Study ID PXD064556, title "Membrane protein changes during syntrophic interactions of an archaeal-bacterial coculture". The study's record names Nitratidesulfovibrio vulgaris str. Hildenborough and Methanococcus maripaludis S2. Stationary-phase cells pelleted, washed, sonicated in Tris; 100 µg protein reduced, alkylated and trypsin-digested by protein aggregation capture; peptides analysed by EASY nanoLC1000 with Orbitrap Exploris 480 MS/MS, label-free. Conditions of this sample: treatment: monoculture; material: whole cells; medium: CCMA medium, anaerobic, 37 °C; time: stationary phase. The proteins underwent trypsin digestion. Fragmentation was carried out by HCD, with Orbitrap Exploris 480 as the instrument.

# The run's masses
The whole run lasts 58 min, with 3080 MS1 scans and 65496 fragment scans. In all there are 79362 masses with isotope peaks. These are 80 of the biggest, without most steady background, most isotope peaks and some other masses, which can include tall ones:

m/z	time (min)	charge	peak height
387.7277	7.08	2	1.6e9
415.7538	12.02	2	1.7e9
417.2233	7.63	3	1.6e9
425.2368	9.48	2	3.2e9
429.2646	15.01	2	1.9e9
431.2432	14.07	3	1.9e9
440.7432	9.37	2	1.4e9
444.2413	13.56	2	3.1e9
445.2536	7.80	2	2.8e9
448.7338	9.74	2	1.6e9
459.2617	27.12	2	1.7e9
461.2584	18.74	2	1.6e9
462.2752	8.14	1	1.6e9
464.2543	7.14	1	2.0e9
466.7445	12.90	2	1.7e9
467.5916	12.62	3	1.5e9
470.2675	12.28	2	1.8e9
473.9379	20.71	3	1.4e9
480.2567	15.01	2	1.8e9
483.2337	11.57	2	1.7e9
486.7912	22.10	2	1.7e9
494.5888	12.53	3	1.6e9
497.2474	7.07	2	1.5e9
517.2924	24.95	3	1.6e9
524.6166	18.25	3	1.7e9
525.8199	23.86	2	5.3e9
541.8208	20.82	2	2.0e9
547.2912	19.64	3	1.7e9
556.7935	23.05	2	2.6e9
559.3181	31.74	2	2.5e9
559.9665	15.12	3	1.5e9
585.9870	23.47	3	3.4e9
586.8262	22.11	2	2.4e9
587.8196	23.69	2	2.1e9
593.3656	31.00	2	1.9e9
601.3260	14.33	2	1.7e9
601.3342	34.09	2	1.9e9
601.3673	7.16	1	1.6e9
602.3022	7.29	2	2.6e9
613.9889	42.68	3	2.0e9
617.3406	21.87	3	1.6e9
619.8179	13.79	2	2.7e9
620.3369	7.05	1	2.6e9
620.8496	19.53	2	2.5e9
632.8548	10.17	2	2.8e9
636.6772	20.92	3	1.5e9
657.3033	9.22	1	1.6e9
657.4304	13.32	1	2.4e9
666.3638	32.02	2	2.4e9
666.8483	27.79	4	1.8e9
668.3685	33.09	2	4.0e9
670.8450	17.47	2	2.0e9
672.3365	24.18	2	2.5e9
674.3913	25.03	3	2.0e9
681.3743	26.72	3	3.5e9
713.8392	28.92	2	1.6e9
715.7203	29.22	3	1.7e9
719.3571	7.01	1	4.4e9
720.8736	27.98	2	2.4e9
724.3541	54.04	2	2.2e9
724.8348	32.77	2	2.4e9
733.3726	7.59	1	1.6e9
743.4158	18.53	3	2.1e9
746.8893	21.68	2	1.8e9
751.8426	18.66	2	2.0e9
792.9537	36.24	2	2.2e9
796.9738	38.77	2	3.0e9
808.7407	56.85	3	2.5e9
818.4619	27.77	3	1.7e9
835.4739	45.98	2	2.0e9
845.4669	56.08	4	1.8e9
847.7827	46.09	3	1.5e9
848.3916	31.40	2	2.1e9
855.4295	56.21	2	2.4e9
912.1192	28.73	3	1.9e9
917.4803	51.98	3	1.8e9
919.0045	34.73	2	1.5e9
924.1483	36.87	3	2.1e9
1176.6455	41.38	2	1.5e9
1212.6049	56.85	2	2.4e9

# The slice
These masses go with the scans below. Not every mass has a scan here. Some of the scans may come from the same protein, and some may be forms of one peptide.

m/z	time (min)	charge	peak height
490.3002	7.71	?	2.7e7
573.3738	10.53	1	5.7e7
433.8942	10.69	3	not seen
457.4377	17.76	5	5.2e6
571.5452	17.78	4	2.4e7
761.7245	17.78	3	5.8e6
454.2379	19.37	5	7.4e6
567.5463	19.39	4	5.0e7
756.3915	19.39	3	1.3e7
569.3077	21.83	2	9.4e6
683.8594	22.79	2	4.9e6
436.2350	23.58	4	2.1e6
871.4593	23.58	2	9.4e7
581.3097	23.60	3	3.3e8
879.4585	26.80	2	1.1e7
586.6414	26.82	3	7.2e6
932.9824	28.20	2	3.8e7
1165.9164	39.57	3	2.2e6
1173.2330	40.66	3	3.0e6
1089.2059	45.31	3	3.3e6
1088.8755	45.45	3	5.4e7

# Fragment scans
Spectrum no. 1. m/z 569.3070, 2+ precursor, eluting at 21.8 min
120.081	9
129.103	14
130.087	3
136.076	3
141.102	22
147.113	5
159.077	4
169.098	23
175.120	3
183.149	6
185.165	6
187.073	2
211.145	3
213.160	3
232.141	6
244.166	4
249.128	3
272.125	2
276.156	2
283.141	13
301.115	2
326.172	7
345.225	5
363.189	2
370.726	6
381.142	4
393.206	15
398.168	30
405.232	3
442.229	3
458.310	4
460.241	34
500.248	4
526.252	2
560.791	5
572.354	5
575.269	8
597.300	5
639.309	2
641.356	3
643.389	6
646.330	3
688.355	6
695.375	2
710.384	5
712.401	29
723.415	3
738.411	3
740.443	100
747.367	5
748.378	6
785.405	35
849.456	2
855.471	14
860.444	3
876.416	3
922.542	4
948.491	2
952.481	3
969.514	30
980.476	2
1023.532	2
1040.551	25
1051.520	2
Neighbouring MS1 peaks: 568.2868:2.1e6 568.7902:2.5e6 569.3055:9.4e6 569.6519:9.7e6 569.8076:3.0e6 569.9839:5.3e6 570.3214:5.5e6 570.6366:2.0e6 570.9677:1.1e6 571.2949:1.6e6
What each peak is:
a2: 141.102
b2: 169.098
y1: 175.120
y2: 232.141
b3: 283.141
internal AND: 301.115
y3: 345.225
y7^2+: 370.726
b4-17: 381.142
b4: 398.168
y4: 458.310
prec-17^2+: 560.791
y5: 572.354
y6: 643.389
y7-17: 723.415
y7: 740.443
y8: 855.471
y9-17: 952.481
y9: 969.514
y10-17: 1023.532
y10: 1040.551
Peptide: PANDPANLIGR 99%

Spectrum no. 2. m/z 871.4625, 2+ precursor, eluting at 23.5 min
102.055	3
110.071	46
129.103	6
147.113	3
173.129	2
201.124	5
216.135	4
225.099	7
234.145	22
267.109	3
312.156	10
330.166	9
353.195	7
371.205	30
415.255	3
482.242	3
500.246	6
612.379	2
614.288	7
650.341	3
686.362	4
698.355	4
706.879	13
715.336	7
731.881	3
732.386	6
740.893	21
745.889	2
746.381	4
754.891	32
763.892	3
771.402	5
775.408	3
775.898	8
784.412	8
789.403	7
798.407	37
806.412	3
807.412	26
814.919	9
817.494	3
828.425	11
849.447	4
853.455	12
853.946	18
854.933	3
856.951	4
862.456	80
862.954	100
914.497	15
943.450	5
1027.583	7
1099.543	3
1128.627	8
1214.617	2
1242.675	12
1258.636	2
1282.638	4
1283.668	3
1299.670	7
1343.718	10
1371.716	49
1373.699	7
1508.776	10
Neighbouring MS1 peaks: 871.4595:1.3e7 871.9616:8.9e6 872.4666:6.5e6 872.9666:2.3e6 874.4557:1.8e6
What each peak is:
imm E: 102.055
imm H: 110.071
y1-18: 129.103
y1: 147.113
a2: 173.129
b2: 201.124
y2-18: 216.135
internal HS: 225.099
y2: 234.145
internal EH: 267.109
b3-18: 312.156
b3: 330.166
y3-18: 353.195
y3: 371.205
y4-18: 482.242
y4: 500.246
y5: 614.288
y11^2+: 650.341
b12^2+: 686.362
y12^2+: 706.879
y6: 715.336
b13-18^2+: 745.889
b13-17^2+: 746.381
b13^2+: 754.891
y13^2+: 771.402
b14-18^2+: 789.403
b14^2+: 798.407
y14-17^2+: 806.412
y14^2+: 814.919
y7: 828.425
prec-18^2+: 862.456
prec-17^2+: 862.954
b8: 914.497
y8: 943.450
b9: 1027.583
y9: 1099.543
b10: 1128.627
b11: 1242.675
y11-17: 1282.638
y11: 1299.670
a12: 1343.718
b12: 1371.716
b13: 1508.776
Peptide: ISEISLRDLTNEHSK 99%

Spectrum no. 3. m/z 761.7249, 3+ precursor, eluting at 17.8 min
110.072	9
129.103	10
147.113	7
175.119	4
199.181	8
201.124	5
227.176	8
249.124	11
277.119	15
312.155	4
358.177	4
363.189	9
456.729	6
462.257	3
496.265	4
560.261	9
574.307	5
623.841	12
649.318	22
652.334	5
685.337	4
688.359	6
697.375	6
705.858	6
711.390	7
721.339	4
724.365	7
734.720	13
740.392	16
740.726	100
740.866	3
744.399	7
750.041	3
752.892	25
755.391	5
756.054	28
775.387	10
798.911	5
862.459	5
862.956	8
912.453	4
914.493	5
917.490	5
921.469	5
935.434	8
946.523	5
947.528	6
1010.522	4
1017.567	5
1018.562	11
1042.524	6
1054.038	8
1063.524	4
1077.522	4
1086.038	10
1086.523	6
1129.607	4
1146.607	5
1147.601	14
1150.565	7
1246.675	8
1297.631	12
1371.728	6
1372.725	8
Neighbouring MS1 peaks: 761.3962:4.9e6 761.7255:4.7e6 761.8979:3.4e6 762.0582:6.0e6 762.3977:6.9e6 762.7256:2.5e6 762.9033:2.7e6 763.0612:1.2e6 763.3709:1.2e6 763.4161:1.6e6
Relative to scan 2, this peptide measures about 541.24 Da heavier. The peaks in common include that scan's b2, b8 and b12. Moved by the same mass: that scan's y1 to 688.359 (y5 here), y2 to 775.387 (y6 here), y3 to 912.453 (y7 here).
What each peak is:
imm H: 110.072
y1: 175.119
b2: 201.124
b3-18: 312.155
y7^2+: 456.729
y4-64: 496.265
y4: 560.261
y11^2+: 685.337
y5: 688.359
y6-64: 711.390
prec-64^3+: 740.392
prec-17^3+: 756.054
y6: 775.387
b15^2+: 862.459
b15^2+ iso1: 862.956
y7: 912.453
b8: 914.493
b12: 1371.728
b12 iso1: 1372.725
Peptide: ISEISLRDLTNEHSKHM(+15.99)TR 90%
Further peaks fit a co-eluting peptide: EFVEANEKIVSEK, 2+, precursor 761.40. Ions: y1 147.113, b2 277.119, y3 363.189, y4 462.257, y8 946.523, y10 1146.607

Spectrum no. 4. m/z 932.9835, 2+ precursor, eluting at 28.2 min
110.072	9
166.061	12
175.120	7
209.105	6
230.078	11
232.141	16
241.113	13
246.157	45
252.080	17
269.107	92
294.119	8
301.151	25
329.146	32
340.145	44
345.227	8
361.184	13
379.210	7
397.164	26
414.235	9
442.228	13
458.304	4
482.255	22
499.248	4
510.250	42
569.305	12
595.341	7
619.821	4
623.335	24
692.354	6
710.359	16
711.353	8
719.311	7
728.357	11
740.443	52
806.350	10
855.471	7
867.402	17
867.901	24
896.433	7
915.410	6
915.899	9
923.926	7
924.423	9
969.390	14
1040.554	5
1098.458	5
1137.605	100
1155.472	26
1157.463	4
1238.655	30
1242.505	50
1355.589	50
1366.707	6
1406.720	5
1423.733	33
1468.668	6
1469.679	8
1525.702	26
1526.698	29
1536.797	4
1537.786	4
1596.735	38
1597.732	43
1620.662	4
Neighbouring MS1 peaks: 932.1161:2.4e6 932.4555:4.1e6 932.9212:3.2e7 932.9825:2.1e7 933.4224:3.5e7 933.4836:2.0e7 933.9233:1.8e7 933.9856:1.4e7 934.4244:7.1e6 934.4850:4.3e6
Against scan 1, this peptide measures about 727.35 Da heavier. The peaks in common include that scan's y1, y2, y3, y4, y7, y8 and y10. Moved by the same mass: that scan's b2 to 896.433 (b10 here).
What each peak is:
y1: 175.120
b3: 230.078
y2: 232.141
a4: 301.151
b4: 329.146
y3: 345.227
a5: 414.235
b5: 442.228
y4: 458.304
b6: 499.248
y11^2+: 569.305
y12^2+: 619.821
b8-18: 710.359
b8: 728.357
y7: 740.443
y8: 855.471
b10: 896.433
y10: 1040.554
y11: 1137.605
y12: 1238.655
y13: 1366.707
y14-17: 1406.720
y14: 1423.733
y15: 1536.797
Peptide: GGDVIGQTPANDPANLIGR 99%

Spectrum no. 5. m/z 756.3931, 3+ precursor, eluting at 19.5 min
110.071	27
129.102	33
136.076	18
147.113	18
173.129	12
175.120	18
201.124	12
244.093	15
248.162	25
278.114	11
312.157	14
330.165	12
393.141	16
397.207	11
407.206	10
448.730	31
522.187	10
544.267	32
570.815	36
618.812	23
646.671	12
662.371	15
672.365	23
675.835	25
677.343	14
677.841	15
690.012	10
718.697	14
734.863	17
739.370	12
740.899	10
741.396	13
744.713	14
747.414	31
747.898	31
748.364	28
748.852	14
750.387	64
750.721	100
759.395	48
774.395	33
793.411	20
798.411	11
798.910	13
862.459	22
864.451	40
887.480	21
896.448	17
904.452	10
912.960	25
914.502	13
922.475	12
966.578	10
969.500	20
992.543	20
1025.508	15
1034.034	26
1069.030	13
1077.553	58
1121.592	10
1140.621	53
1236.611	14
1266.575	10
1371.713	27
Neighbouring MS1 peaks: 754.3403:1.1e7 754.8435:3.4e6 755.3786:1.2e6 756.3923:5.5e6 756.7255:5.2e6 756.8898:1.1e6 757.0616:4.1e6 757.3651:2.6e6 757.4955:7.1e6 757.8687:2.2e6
Relative to scan 3, this peptide measures about 16.00 Da lighter. Recurring here: that scan's b2, b8, b12, b15^2+ and y1. Moved by the same mass, divided by the ion's charge: scan 3's y4 to 544.267, y5 to 672.365, y6 to 759.395, y7 to 896.448, y7^2+ to 448.730.
What each peak is:
imm H: 110.071
a2: 173.129
y1: 175.120
b2: 201.124
internal NE: 244.093
b3-18: 312.157
b3: 330.165
y3: 407.206
y7^2+: 448.730
y4: 544.267
y16^3+: 646.671
y5: 672.365
y11^2+: 677.343
b12-17^2+: 677.841
y18^3+: 718.697
y12^2+: 734.863
y6-18: 741.396
prec-18^3+: 750.387
prec-17^3+: 750.721
y6: 759.395
b14^2+: 798.411
b14^2+ iso1: 798.910
b15^2+: 862.459
y7: 896.448
y15-17^2+: 904.452
y15^2+: 912.960
b8: 914.502
b16-17^2+: 922.475
y16^2+: 969.500
y8: 1025.508
y17^2+: 1034.034
y18-17^2+: 1069.030
y18^2+: 1077.553
b12: 1371.713
Peptide: ISEISLRDLTNEHSKHMTR 99%

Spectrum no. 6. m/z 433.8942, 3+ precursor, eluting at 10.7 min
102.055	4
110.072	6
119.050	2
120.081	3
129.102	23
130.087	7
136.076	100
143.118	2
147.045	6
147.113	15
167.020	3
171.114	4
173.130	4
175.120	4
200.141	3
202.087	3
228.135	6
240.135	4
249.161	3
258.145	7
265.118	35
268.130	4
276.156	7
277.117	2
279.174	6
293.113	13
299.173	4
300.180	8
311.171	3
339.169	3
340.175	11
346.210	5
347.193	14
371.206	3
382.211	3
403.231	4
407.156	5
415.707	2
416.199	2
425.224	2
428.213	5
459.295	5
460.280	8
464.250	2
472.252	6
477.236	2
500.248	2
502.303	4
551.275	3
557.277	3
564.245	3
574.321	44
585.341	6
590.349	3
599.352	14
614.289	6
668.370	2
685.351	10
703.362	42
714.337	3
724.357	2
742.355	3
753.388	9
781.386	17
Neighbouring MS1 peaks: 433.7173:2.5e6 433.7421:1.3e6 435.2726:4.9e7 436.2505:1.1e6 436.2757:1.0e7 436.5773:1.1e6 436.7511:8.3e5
Compared with scan 2, this peptide measures about 442.25 Da lighter. Recurring here: that scan's y1, y3, y4 and y5. Moved by the same mass: scan 2's b8 to 472.252 (b4 here), b9 to 585.341 (b5 here).
What each peak is:
imm E: 102.055
imm H: 110.072
y1-18: 129.102
y1-17: 130.087
y1: 147.113
a2: 173.130
y3: 371.206
b4: 472.252
y4: 500.248
b5: 585.341
y5: 614.289
b6-18: 668.370
Peptide: SLRDLTNEHSK 90%

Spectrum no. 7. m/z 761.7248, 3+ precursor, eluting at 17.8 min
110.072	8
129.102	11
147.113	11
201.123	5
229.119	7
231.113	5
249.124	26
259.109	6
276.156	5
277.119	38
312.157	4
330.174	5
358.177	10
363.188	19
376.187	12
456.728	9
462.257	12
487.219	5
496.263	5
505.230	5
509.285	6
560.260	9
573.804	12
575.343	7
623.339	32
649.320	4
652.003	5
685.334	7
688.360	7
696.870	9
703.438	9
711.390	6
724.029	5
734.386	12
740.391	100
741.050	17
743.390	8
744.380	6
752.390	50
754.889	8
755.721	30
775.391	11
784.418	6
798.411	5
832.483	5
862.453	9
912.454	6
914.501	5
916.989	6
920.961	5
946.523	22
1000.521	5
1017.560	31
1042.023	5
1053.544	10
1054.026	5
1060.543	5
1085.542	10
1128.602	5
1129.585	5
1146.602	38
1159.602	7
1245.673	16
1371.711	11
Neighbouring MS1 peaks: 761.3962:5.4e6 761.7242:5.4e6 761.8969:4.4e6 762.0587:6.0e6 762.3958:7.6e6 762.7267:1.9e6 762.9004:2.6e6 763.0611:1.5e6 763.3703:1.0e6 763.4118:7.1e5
The same precursor as scan 3 and at about the same time. Shared peaks include scan 3's b12, b15^2+, y4, y5, y6, y7, y7^2+ and y11^2+.
What each peak is:
imm H: 110.072
b2: 201.123
b3-18: 312.157
y7^2+: 456.728
y4-64: 496.263
y4: 560.260
y16^3+: 652.003
y11^2+: 685.334
y5: 688.360
y6-64: 711.390
y18^3+: 724.029
prec-64^3+: 740.391
b13^2+: 754.889
prec-18^3+: 755.721
y6: 775.391
b14^2+: 798.411
b15^2+: 862.453
y7: 912.454
b8: 914.501
y15^2+: 920.961
y17^2+: 1042.023
y18-64^2+: 1053.544
y18^2+: 1085.542
b12: 1371.711
Peptide: ISEISLRDLTNEHSKHM(+15.99)TR 90%
Further peaks fit a co-eluting peptide: EFVEANEKIVSEK, 2+, precursor 761.40. Ions: y1 147.113, y2 276.156, b2 277.119, y3 363.188, b3 376.187, y4 462.257, b4 505.230, y5 575.343, y6 703.438, y7 832.483, y8 946.523, y9 1017.560, y10 1146.602, b10 1159.602, y11 1245.673

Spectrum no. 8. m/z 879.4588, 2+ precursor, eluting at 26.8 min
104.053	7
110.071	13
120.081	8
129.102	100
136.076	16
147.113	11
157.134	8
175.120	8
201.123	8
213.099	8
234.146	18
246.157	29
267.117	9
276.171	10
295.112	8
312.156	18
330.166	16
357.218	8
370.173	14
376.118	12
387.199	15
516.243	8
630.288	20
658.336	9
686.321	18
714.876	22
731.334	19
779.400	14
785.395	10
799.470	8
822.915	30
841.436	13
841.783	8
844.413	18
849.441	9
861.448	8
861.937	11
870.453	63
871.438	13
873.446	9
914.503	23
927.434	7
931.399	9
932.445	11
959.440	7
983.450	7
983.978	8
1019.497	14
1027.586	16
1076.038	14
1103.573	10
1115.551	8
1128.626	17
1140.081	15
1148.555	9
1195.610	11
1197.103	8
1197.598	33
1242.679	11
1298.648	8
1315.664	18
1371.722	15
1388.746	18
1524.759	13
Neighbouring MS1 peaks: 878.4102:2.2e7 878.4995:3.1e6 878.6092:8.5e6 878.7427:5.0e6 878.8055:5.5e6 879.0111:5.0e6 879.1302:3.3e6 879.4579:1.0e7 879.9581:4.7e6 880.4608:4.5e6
Against scan 2, the neutral mass is about 15.99 Da heavier. Recurring here: scan 2's b3, b8, b9, b10, b11, b12, y1 and y2. Moved by the same mass: scan 2's b13 to 1524.759, y3 to 387.199, y4 to 516.243, y5 to 630.288, y6 to 731.334.
What each peak is:
imm H: 110.071
y1-18: 129.102
y1: 147.113
b2: 201.123
y2: 234.146
b3-18: 312.156
b3: 330.166
y3-17: 370.173
y3: 387.199
y4: 516.243
y5: 630.288
y11^2+: 658.336
y12^2+: 714.876
y6: 731.334
y13^2+: 779.400
b7: 799.470
y14^2+: 822.915
y7: 844.413
prec-18^2+: 870.453
b8: 914.503
y8: 959.440
b9: 1027.586
y9: 1115.551
b10: 1128.626
b11: 1242.679
y11-17: 1298.648
y11: 1315.664
b12: 1371.722
b13: 1524.759
Peptide: ISEISLRDLTNEH(+15.99)SK 90%

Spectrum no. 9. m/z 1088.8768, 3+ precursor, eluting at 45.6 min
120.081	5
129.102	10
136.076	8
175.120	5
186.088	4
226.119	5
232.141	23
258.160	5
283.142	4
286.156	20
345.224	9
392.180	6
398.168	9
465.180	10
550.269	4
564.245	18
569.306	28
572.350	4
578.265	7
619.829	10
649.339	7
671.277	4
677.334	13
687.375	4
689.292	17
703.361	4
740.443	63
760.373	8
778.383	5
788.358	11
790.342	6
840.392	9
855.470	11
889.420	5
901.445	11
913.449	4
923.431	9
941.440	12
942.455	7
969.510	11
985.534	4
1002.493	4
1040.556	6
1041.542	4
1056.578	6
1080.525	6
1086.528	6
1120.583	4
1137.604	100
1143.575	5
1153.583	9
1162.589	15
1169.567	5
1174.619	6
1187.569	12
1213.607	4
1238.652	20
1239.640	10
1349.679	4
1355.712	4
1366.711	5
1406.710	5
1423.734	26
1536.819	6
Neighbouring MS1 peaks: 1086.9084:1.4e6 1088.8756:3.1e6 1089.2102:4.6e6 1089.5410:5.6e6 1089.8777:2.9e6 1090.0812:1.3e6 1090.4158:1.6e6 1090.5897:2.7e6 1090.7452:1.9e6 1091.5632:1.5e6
Relative to scan 4, the neutral mass is about 1399.66 Da heavier. The peaks in common include scan 4's y10, y11, y11^2+, y12, y12^2+, y13, y14 and y15.
What each peak is:
imm F: 120.081
imm Y: 136.076
y1: 175.120
internal GQ: 186.088
internal PQ: 226.119
y2: 232.141
a2: 258.160
internal PAN: 283.142
b2: 286.156
y3: 345.224
internal YDI: 392.180
internal PAND: 398.168
internal WYD: 465.180
b4: 564.245
y11^2+: 569.306
y5: 572.350
internal WYDI: 578.265
y12^2+: 619.829
a5: 649.339
b5: 677.334
y14-18^2+: 703.361
y7: 740.443
b6: 840.392
y8: 855.470
a7: 913.449
b7-18: 923.431
b7: 941.440
y9: 969.510
y10: 1040.556
y11-17: 1120.583
y11: 1137.604
y23-18^2+: 1153.583
y23^2+: 1162.589
y12: 1238.652
y13-17: 1349.679
y13: 1366.711
y14-17: 1406.710
y14: 1423.734
y15: 1536.819
Peptide: VWYDIYTPQSFGGDVIGQTPANDPANLIGR 99%

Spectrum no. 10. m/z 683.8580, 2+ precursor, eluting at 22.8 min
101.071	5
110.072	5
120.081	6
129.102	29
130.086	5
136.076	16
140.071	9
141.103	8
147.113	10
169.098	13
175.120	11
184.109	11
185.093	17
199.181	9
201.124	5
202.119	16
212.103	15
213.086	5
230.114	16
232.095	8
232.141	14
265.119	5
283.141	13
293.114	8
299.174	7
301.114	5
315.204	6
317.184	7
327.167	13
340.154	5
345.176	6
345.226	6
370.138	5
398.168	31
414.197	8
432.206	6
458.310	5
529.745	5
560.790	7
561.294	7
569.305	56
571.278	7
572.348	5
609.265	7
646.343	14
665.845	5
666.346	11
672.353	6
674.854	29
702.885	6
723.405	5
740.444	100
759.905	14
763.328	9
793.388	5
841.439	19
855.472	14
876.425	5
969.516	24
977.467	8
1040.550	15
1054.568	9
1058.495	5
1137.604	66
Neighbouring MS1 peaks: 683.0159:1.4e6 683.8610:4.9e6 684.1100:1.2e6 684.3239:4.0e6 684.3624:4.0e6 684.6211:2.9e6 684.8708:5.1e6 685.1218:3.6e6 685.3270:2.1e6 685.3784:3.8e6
Relative to scan 1, the neutral mass is about 229.10 Da heavier. Shared peaks include scan 1's y2, y3, y4, y5, y7, y8, y9 and y10.
What each peak is:
a1: 101.071
internal PA-28: 141.103
internal PA: 169.098
y1: 175.120
a2: 202.119
b2-18: 212.103
b2-17: 213.086
b2: 230.114
y2: 232.141
internal PAN: 283.141
a3: 299.174
internal AND: 301.114
b3: 327.167
y3: 345.226
internal PAND: 398.168
y4: 458.310
y11-17^2+: 560.790
y11-17^2+ iso1: 561.294
y11^2+: 569.305
y5: 572.348
b6-18: 609.265
prec-18^2+: 674.854
y7: 740.444
y8: 855.472
y9: 969.516
y10: 1040.550
y11: 1137.604
Peptide: QTPANDPANLIGR 99%

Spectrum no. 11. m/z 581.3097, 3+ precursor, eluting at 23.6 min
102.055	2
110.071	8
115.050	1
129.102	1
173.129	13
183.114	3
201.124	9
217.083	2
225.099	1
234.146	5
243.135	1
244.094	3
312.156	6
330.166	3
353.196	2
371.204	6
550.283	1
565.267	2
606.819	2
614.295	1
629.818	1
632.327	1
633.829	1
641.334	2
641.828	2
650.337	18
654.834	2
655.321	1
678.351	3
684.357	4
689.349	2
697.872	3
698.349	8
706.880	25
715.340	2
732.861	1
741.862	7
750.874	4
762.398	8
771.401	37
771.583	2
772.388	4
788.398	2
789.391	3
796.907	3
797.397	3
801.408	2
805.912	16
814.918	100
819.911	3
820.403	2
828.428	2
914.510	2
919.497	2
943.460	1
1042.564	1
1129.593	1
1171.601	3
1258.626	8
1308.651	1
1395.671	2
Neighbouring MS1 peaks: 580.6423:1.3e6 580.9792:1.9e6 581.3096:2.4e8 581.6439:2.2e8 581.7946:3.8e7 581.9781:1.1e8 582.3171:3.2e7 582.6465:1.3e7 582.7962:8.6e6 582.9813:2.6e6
The same neutral mass as scan 2, in a different charge state and at about the same time. Recurring here: that scan's y5, y6, y7, y8, y11^2+, y12^2+, y13^2+ and y14^2+.
What each peak is:
imm E: 102.055
imm H: 110.071
y1-18: 129.102
a2: 173.129
b2-18: 183.114
b2: 201.124
internal SE: 217.083
internal HS: 225.099
y2: 234.146
internal EI: 243.135
internal NE: 244.094
b3-18: 312.156
b3: 330.166
y3-18: 353.196
y3: 371.204
y9^2+: 550.283
y10^2+: 606.819
y5: 614.295
y11-18^2+: 641.334
y11-17^2+: 641.828
y11^2+: 650.337
y12-18^2+: 697.872
y12^2+: 706.880
y6: 715.340
y13-18^2+: 762.398
y13^2+: 771.401
b14-18^2+: 789.391
y14-18^2+: 805.912
y14^2+: 814.918
y7: 828.428
y8: 943.460
Peptide: ISEISLRDLTNEHSK 99%

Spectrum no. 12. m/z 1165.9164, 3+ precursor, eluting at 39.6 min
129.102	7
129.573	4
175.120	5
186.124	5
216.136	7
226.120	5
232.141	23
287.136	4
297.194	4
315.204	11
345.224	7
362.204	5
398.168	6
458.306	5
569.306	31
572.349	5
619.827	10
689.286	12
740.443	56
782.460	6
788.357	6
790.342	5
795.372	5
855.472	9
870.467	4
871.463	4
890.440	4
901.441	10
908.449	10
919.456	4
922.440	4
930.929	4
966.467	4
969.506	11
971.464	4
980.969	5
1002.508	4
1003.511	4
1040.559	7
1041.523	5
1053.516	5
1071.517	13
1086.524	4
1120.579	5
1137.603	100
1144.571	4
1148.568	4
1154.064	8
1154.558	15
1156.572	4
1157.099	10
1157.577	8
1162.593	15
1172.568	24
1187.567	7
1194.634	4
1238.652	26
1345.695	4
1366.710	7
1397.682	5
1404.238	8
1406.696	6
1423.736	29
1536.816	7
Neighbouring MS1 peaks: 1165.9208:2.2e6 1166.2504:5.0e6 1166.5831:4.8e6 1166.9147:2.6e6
Against scan 9, the neutral mass is about 231.12 Da heavier. The peaks in common include scan 9's y11, y11^2+, y12, y12^2+, y13, y14, y15 and y23^2+. Shifted by that mass: that scan's b4 to 795.372 (b6 here), b5 to 908.449 (b7 here), b6 to 1071.517 (b8 here), b7 to 1172.568 (b9 here).
What each peak is:
y1: 175.120
b2: 216.136
internal PQ: 226.120
y2: 232.141
internal GQT: 287.136
b3-18: 297.194
b3: 315.204
y3: 345.224
internal PAND: 398.168
y4: 458.306
y11^2+: 569.306
y5: 572.349
y12^2+: 619.827
y7: 740.443
b6: 795.372
y8: 855.472
b7-18: 890.440
b7: 908.449
b16^2+: 930.929
y9: 969.506
b17-18^2+: 971.464
y10: 1040.559
y21-17^2+: 1041.523
b8-18: 1053.516
b8: 1071.517
y11-17: 1120.579
y11: 1137.603
a9: 1144.571
y23-17^2+: 1154.064
b9-18: 1154.558
y23^2+: 1162.593
b9: 1172.568
y12: 1238.652
y13: 1366.710
b11: 1397.682
y14-17: 1406.696
y14: 1423.736
y15: 1536.816
Peptide: SKVW(+15.99)YDIYTPQSFGGDVIGQTPANDPANLIGR 70%

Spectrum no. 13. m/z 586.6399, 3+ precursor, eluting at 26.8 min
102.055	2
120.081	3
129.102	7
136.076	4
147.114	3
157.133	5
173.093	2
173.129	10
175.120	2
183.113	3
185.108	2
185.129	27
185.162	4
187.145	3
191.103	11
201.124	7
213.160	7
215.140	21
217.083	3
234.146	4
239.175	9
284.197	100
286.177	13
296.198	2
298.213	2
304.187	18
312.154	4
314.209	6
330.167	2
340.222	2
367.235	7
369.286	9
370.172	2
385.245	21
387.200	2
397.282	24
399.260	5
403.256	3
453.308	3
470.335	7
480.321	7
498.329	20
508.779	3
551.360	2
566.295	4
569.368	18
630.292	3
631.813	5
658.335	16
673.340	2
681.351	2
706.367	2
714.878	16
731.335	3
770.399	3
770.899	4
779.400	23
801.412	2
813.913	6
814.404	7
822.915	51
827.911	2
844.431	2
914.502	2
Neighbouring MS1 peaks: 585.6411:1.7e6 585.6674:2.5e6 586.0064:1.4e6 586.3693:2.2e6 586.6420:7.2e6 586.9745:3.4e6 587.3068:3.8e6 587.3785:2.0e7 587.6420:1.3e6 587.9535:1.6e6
Same neutral mass as scan 8, at another charge and at about the same time. Recurring here: scan 8's y2, y3, y5, y6, y11^2+, y12^2+, y13^2+ and y14^2+.
What each peak is:
imm E: 102.055
y1-18: 129.102
y1: 147.114
a2: 173.129
b2-18: 183.113
b2: 201.124
y2: 234.146
internal ISL-18: 296.198
b3-18: 312.154
internal ISL: 314.209
b3: 330.167
y3-17: 370.172
y3: 387.200
y5: 630.292
y11^2+: 658.335
y12-17^2+: 706.367
y12^2+: 714.878
y6: 731.335
y13-18^2+: 770.399
y13-18^2+ iso1: 770.899
y13^2+: 779.400
y14-18^2+: 813.913
y14-17^2+: 814.404
y14^2+: 822.915
b8: 914.502
Peptide: ISEISLRDLTNEH(+15.99)SK 90%

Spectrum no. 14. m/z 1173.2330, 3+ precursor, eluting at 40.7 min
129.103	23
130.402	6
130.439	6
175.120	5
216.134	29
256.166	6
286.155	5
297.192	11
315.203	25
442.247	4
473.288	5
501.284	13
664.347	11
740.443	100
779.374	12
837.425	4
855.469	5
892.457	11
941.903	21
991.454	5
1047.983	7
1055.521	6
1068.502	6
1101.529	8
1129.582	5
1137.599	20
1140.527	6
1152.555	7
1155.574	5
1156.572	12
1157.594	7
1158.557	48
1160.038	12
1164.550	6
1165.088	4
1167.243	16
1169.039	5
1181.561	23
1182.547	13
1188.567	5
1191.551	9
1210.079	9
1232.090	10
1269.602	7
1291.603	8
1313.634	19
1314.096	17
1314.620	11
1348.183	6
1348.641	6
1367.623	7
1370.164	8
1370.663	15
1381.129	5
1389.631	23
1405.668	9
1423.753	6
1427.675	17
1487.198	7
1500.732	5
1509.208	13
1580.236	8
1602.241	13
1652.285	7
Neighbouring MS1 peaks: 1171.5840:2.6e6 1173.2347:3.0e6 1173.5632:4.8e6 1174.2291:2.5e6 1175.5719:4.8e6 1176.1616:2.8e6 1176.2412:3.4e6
Compared with scan 9, the neutral mass is about 253.07 Da heavier. The peaks in common include scan 9's y1, y7, y8, y11 and y14.
What each peak is:
y1: 175.120
b2: 216.134
internal VW: 286.155
b3-18: 297.192
b3: 315.203
a4: 473.288
b4: 501.284
b5: 664.347
y7: 740.443
b6: 779.374
y8: 855.469
b7: 892.457
b16^2+: 941.903
b17^2+: 991.454
b18^2+: 1047.983
b8: 1055.521
y29^3+: 1068.502
y30^3+: 1101.529
y11: 1137.599
b20^2+: 1140.527
b9: 1156.572
prec-18^3+: 1167.243
y23^2+: 1181.561
b21-17^2+: 1182.547
y24^2+: 1232.090
y25^2+: 1313.634
y26^2+: 1370.164
y26^2+ iso1: 1370.663
b25-17^2+: 1381.129
b25^2+: 1389.631
y14: 1423.753
y27^2+: 1427.675
y28^2+: 1509.208
y29^2+: 1602.241
Peptide: SKVWYDIYTPQSFGGDVIGQTPANDPANLIGR + a calcium ion in place of two protons (+37.947 Da) (site open) 90%

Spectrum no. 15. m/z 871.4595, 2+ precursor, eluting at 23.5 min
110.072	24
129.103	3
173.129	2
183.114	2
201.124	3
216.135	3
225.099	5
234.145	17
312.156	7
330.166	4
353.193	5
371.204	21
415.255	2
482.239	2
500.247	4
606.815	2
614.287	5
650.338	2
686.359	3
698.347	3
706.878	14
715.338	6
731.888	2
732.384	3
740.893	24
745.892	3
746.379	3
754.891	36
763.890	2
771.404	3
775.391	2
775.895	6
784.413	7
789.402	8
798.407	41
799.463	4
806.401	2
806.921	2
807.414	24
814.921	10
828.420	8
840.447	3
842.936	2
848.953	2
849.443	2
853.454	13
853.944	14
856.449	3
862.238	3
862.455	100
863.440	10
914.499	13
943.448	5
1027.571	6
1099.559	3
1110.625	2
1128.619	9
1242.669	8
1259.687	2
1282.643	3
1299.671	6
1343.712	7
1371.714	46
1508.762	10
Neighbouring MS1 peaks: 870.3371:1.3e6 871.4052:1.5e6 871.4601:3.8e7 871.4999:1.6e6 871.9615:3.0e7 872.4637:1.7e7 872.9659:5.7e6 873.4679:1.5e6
The same neutral mass as scan 11, in a different charge state and at about the same time. Recurring here: that scan's y6, y7, y8, y10^2+, y11^2+, y12^2+, y13^2+ and y14^2+.
What each peak is:
imm H: 110.072
y1-18: 129.103
a2: 173.129
b2-18: 183.114
b2: 201.124
y2-18: 216.135
internal HS: 225.099
y2: 234.145
b3-18: 312.156
b3: 330.166
y3-18: 353.193
y3: 371.204
y4-18: 482.239
y4: 500.247
y10^2+: 606.815
y5: 614.287
y11^2+: 650.338
b12^2+: 686.359
y12^2+: 706.878
y6: 715.338
b13-18^2+: 745.892
b13-17^2+: 746.379
b13^2+: 754.891
y13^2+: 771.404
b14-18^2+: 789.402
b14^2+: 798.407
b7: 799.463
y14-17^2+: 806.401
y14^2+: 814.921
y7: 828.420
prec-18^2+: 862.455
b8: 914.499
y8: 943.448
b9: 1027.571
y9: 1099.559
b10-18: 1110.625
b10: 1128.619
b11: 1242.669
y11-17: 1282.643
y11: 1299.671
a12: 1343.712
b12: 1371.714
b13: 1508.762
Peptide: ISEISLRDLTNEHSK 99%

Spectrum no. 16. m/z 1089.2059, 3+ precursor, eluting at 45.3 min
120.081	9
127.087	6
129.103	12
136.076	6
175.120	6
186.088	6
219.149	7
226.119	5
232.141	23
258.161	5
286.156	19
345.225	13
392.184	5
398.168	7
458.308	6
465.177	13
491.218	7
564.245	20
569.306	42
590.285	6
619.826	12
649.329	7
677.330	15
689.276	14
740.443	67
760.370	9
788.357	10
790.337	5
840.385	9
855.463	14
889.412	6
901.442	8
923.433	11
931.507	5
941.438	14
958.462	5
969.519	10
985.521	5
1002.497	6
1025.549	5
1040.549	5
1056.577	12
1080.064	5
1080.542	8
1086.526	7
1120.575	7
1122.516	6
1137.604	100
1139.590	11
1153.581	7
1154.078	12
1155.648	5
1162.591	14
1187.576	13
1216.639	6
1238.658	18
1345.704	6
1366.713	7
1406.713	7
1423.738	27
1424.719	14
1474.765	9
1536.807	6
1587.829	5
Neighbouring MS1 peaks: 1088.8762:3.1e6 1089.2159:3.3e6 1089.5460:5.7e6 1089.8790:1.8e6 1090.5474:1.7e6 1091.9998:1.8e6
What each peak is:
imm F: 120.081
imm Y: 136.076
y1: 175.120
internal GQ: 186.088
internal PQ: 226.119
y2: 232.141
a2: 258.161
b2: 286.156
y3: 345.225
internal YDI: 392.184
internal PAND: 398.168
y4: 458.308
internal WYD: 465.177
b4: 564.245
y11^2+: 569.306
y12^2+: 619.826
b5: 677.330
y7: 740.443
b6: 840.385
y8: 855.463
b7-18: 923.433
b7: 941.438
y9: 969.519
y10: 1040.549
y11-17: 1120.575
y11: 1137.604
y23-18^2+: 1153.581
y23-17^2+: 1154.078
y23^2+: 1162.591
y12: 1238.658
y13: 1366.713
y14-17: 1406.713
y14: 1423.738
y15: 1536.807
Peptide: VWYDIYTPQSFGGDVIGQTPANDPANLIGR at M+1 98%

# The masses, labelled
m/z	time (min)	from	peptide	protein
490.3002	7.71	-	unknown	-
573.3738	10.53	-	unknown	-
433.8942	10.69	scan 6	SLRDLTNEHSK	rps3ae
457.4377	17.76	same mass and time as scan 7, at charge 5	ISEISLRDLTNEHSKHM(+15.99)TR	rps3ae
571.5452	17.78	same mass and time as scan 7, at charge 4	ISEISLRDLTNEHSKHM(+15.99)TR	rps3ae
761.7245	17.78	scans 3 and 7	ISEISLRDLTNEHSKHM(+15.99)TR	rps3ae
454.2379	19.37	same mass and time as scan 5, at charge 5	ISEISLRDLTNEHSKHMTR	rps3ae
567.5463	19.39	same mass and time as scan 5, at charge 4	ISEISLRDLTNEHSKHMTR	rps3ae
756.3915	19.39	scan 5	ISEISLRDLTNEHSKHMTR	rps3ae
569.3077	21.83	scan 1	PANDPANLIGR	rps3ae
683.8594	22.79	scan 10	QTPANDPANLIGR	rps3ae
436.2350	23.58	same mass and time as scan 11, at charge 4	ISEISLRDLTNEHSK	rps3ae
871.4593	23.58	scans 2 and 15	ISEISLRDLTNEHSK	rps3ae
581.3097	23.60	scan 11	ISEISLRDLTNEHSK	rps3ae
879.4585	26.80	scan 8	ISEISLRDLTNEH(+15.99)SK	rps3ae
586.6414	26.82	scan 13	ISEISLRDLTNEH(+15.99)SK	rps3ae
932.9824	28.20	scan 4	GGDVIGQTPANDPANLIGR	rps3ae
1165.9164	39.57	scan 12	SKVW(+15.99)YDIYTPQSFGGDVIGQTPANDPANLIGR (uncertain)	rps3ae, if the peptide is right
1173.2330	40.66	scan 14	SKVWYDIYTPQSFGGDVIGQTPANDPANLIGR, carrying a calcium ion in place of two protons (+37.947 Da) at an undetermined site	rps3ae
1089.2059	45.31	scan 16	VWYDIYTPQSFGGDVIGQTPANDPANLIGR at M+1	rps3ae
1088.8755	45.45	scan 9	VWYDIYTPQSFGGDVIGQTPANDPANLIGR	rps3ae

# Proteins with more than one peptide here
- Scans 1, 2, 3, 4, 5, 6, 7, 8, 9, 10, 11, 13, 14, 15 and 16: 8 peptides of Small ribosomal subunit protein eS1 (rps3ae, Q6LZG0). These scans cover residues 21-71 of its 225 residues. Scan 12 may belong here too.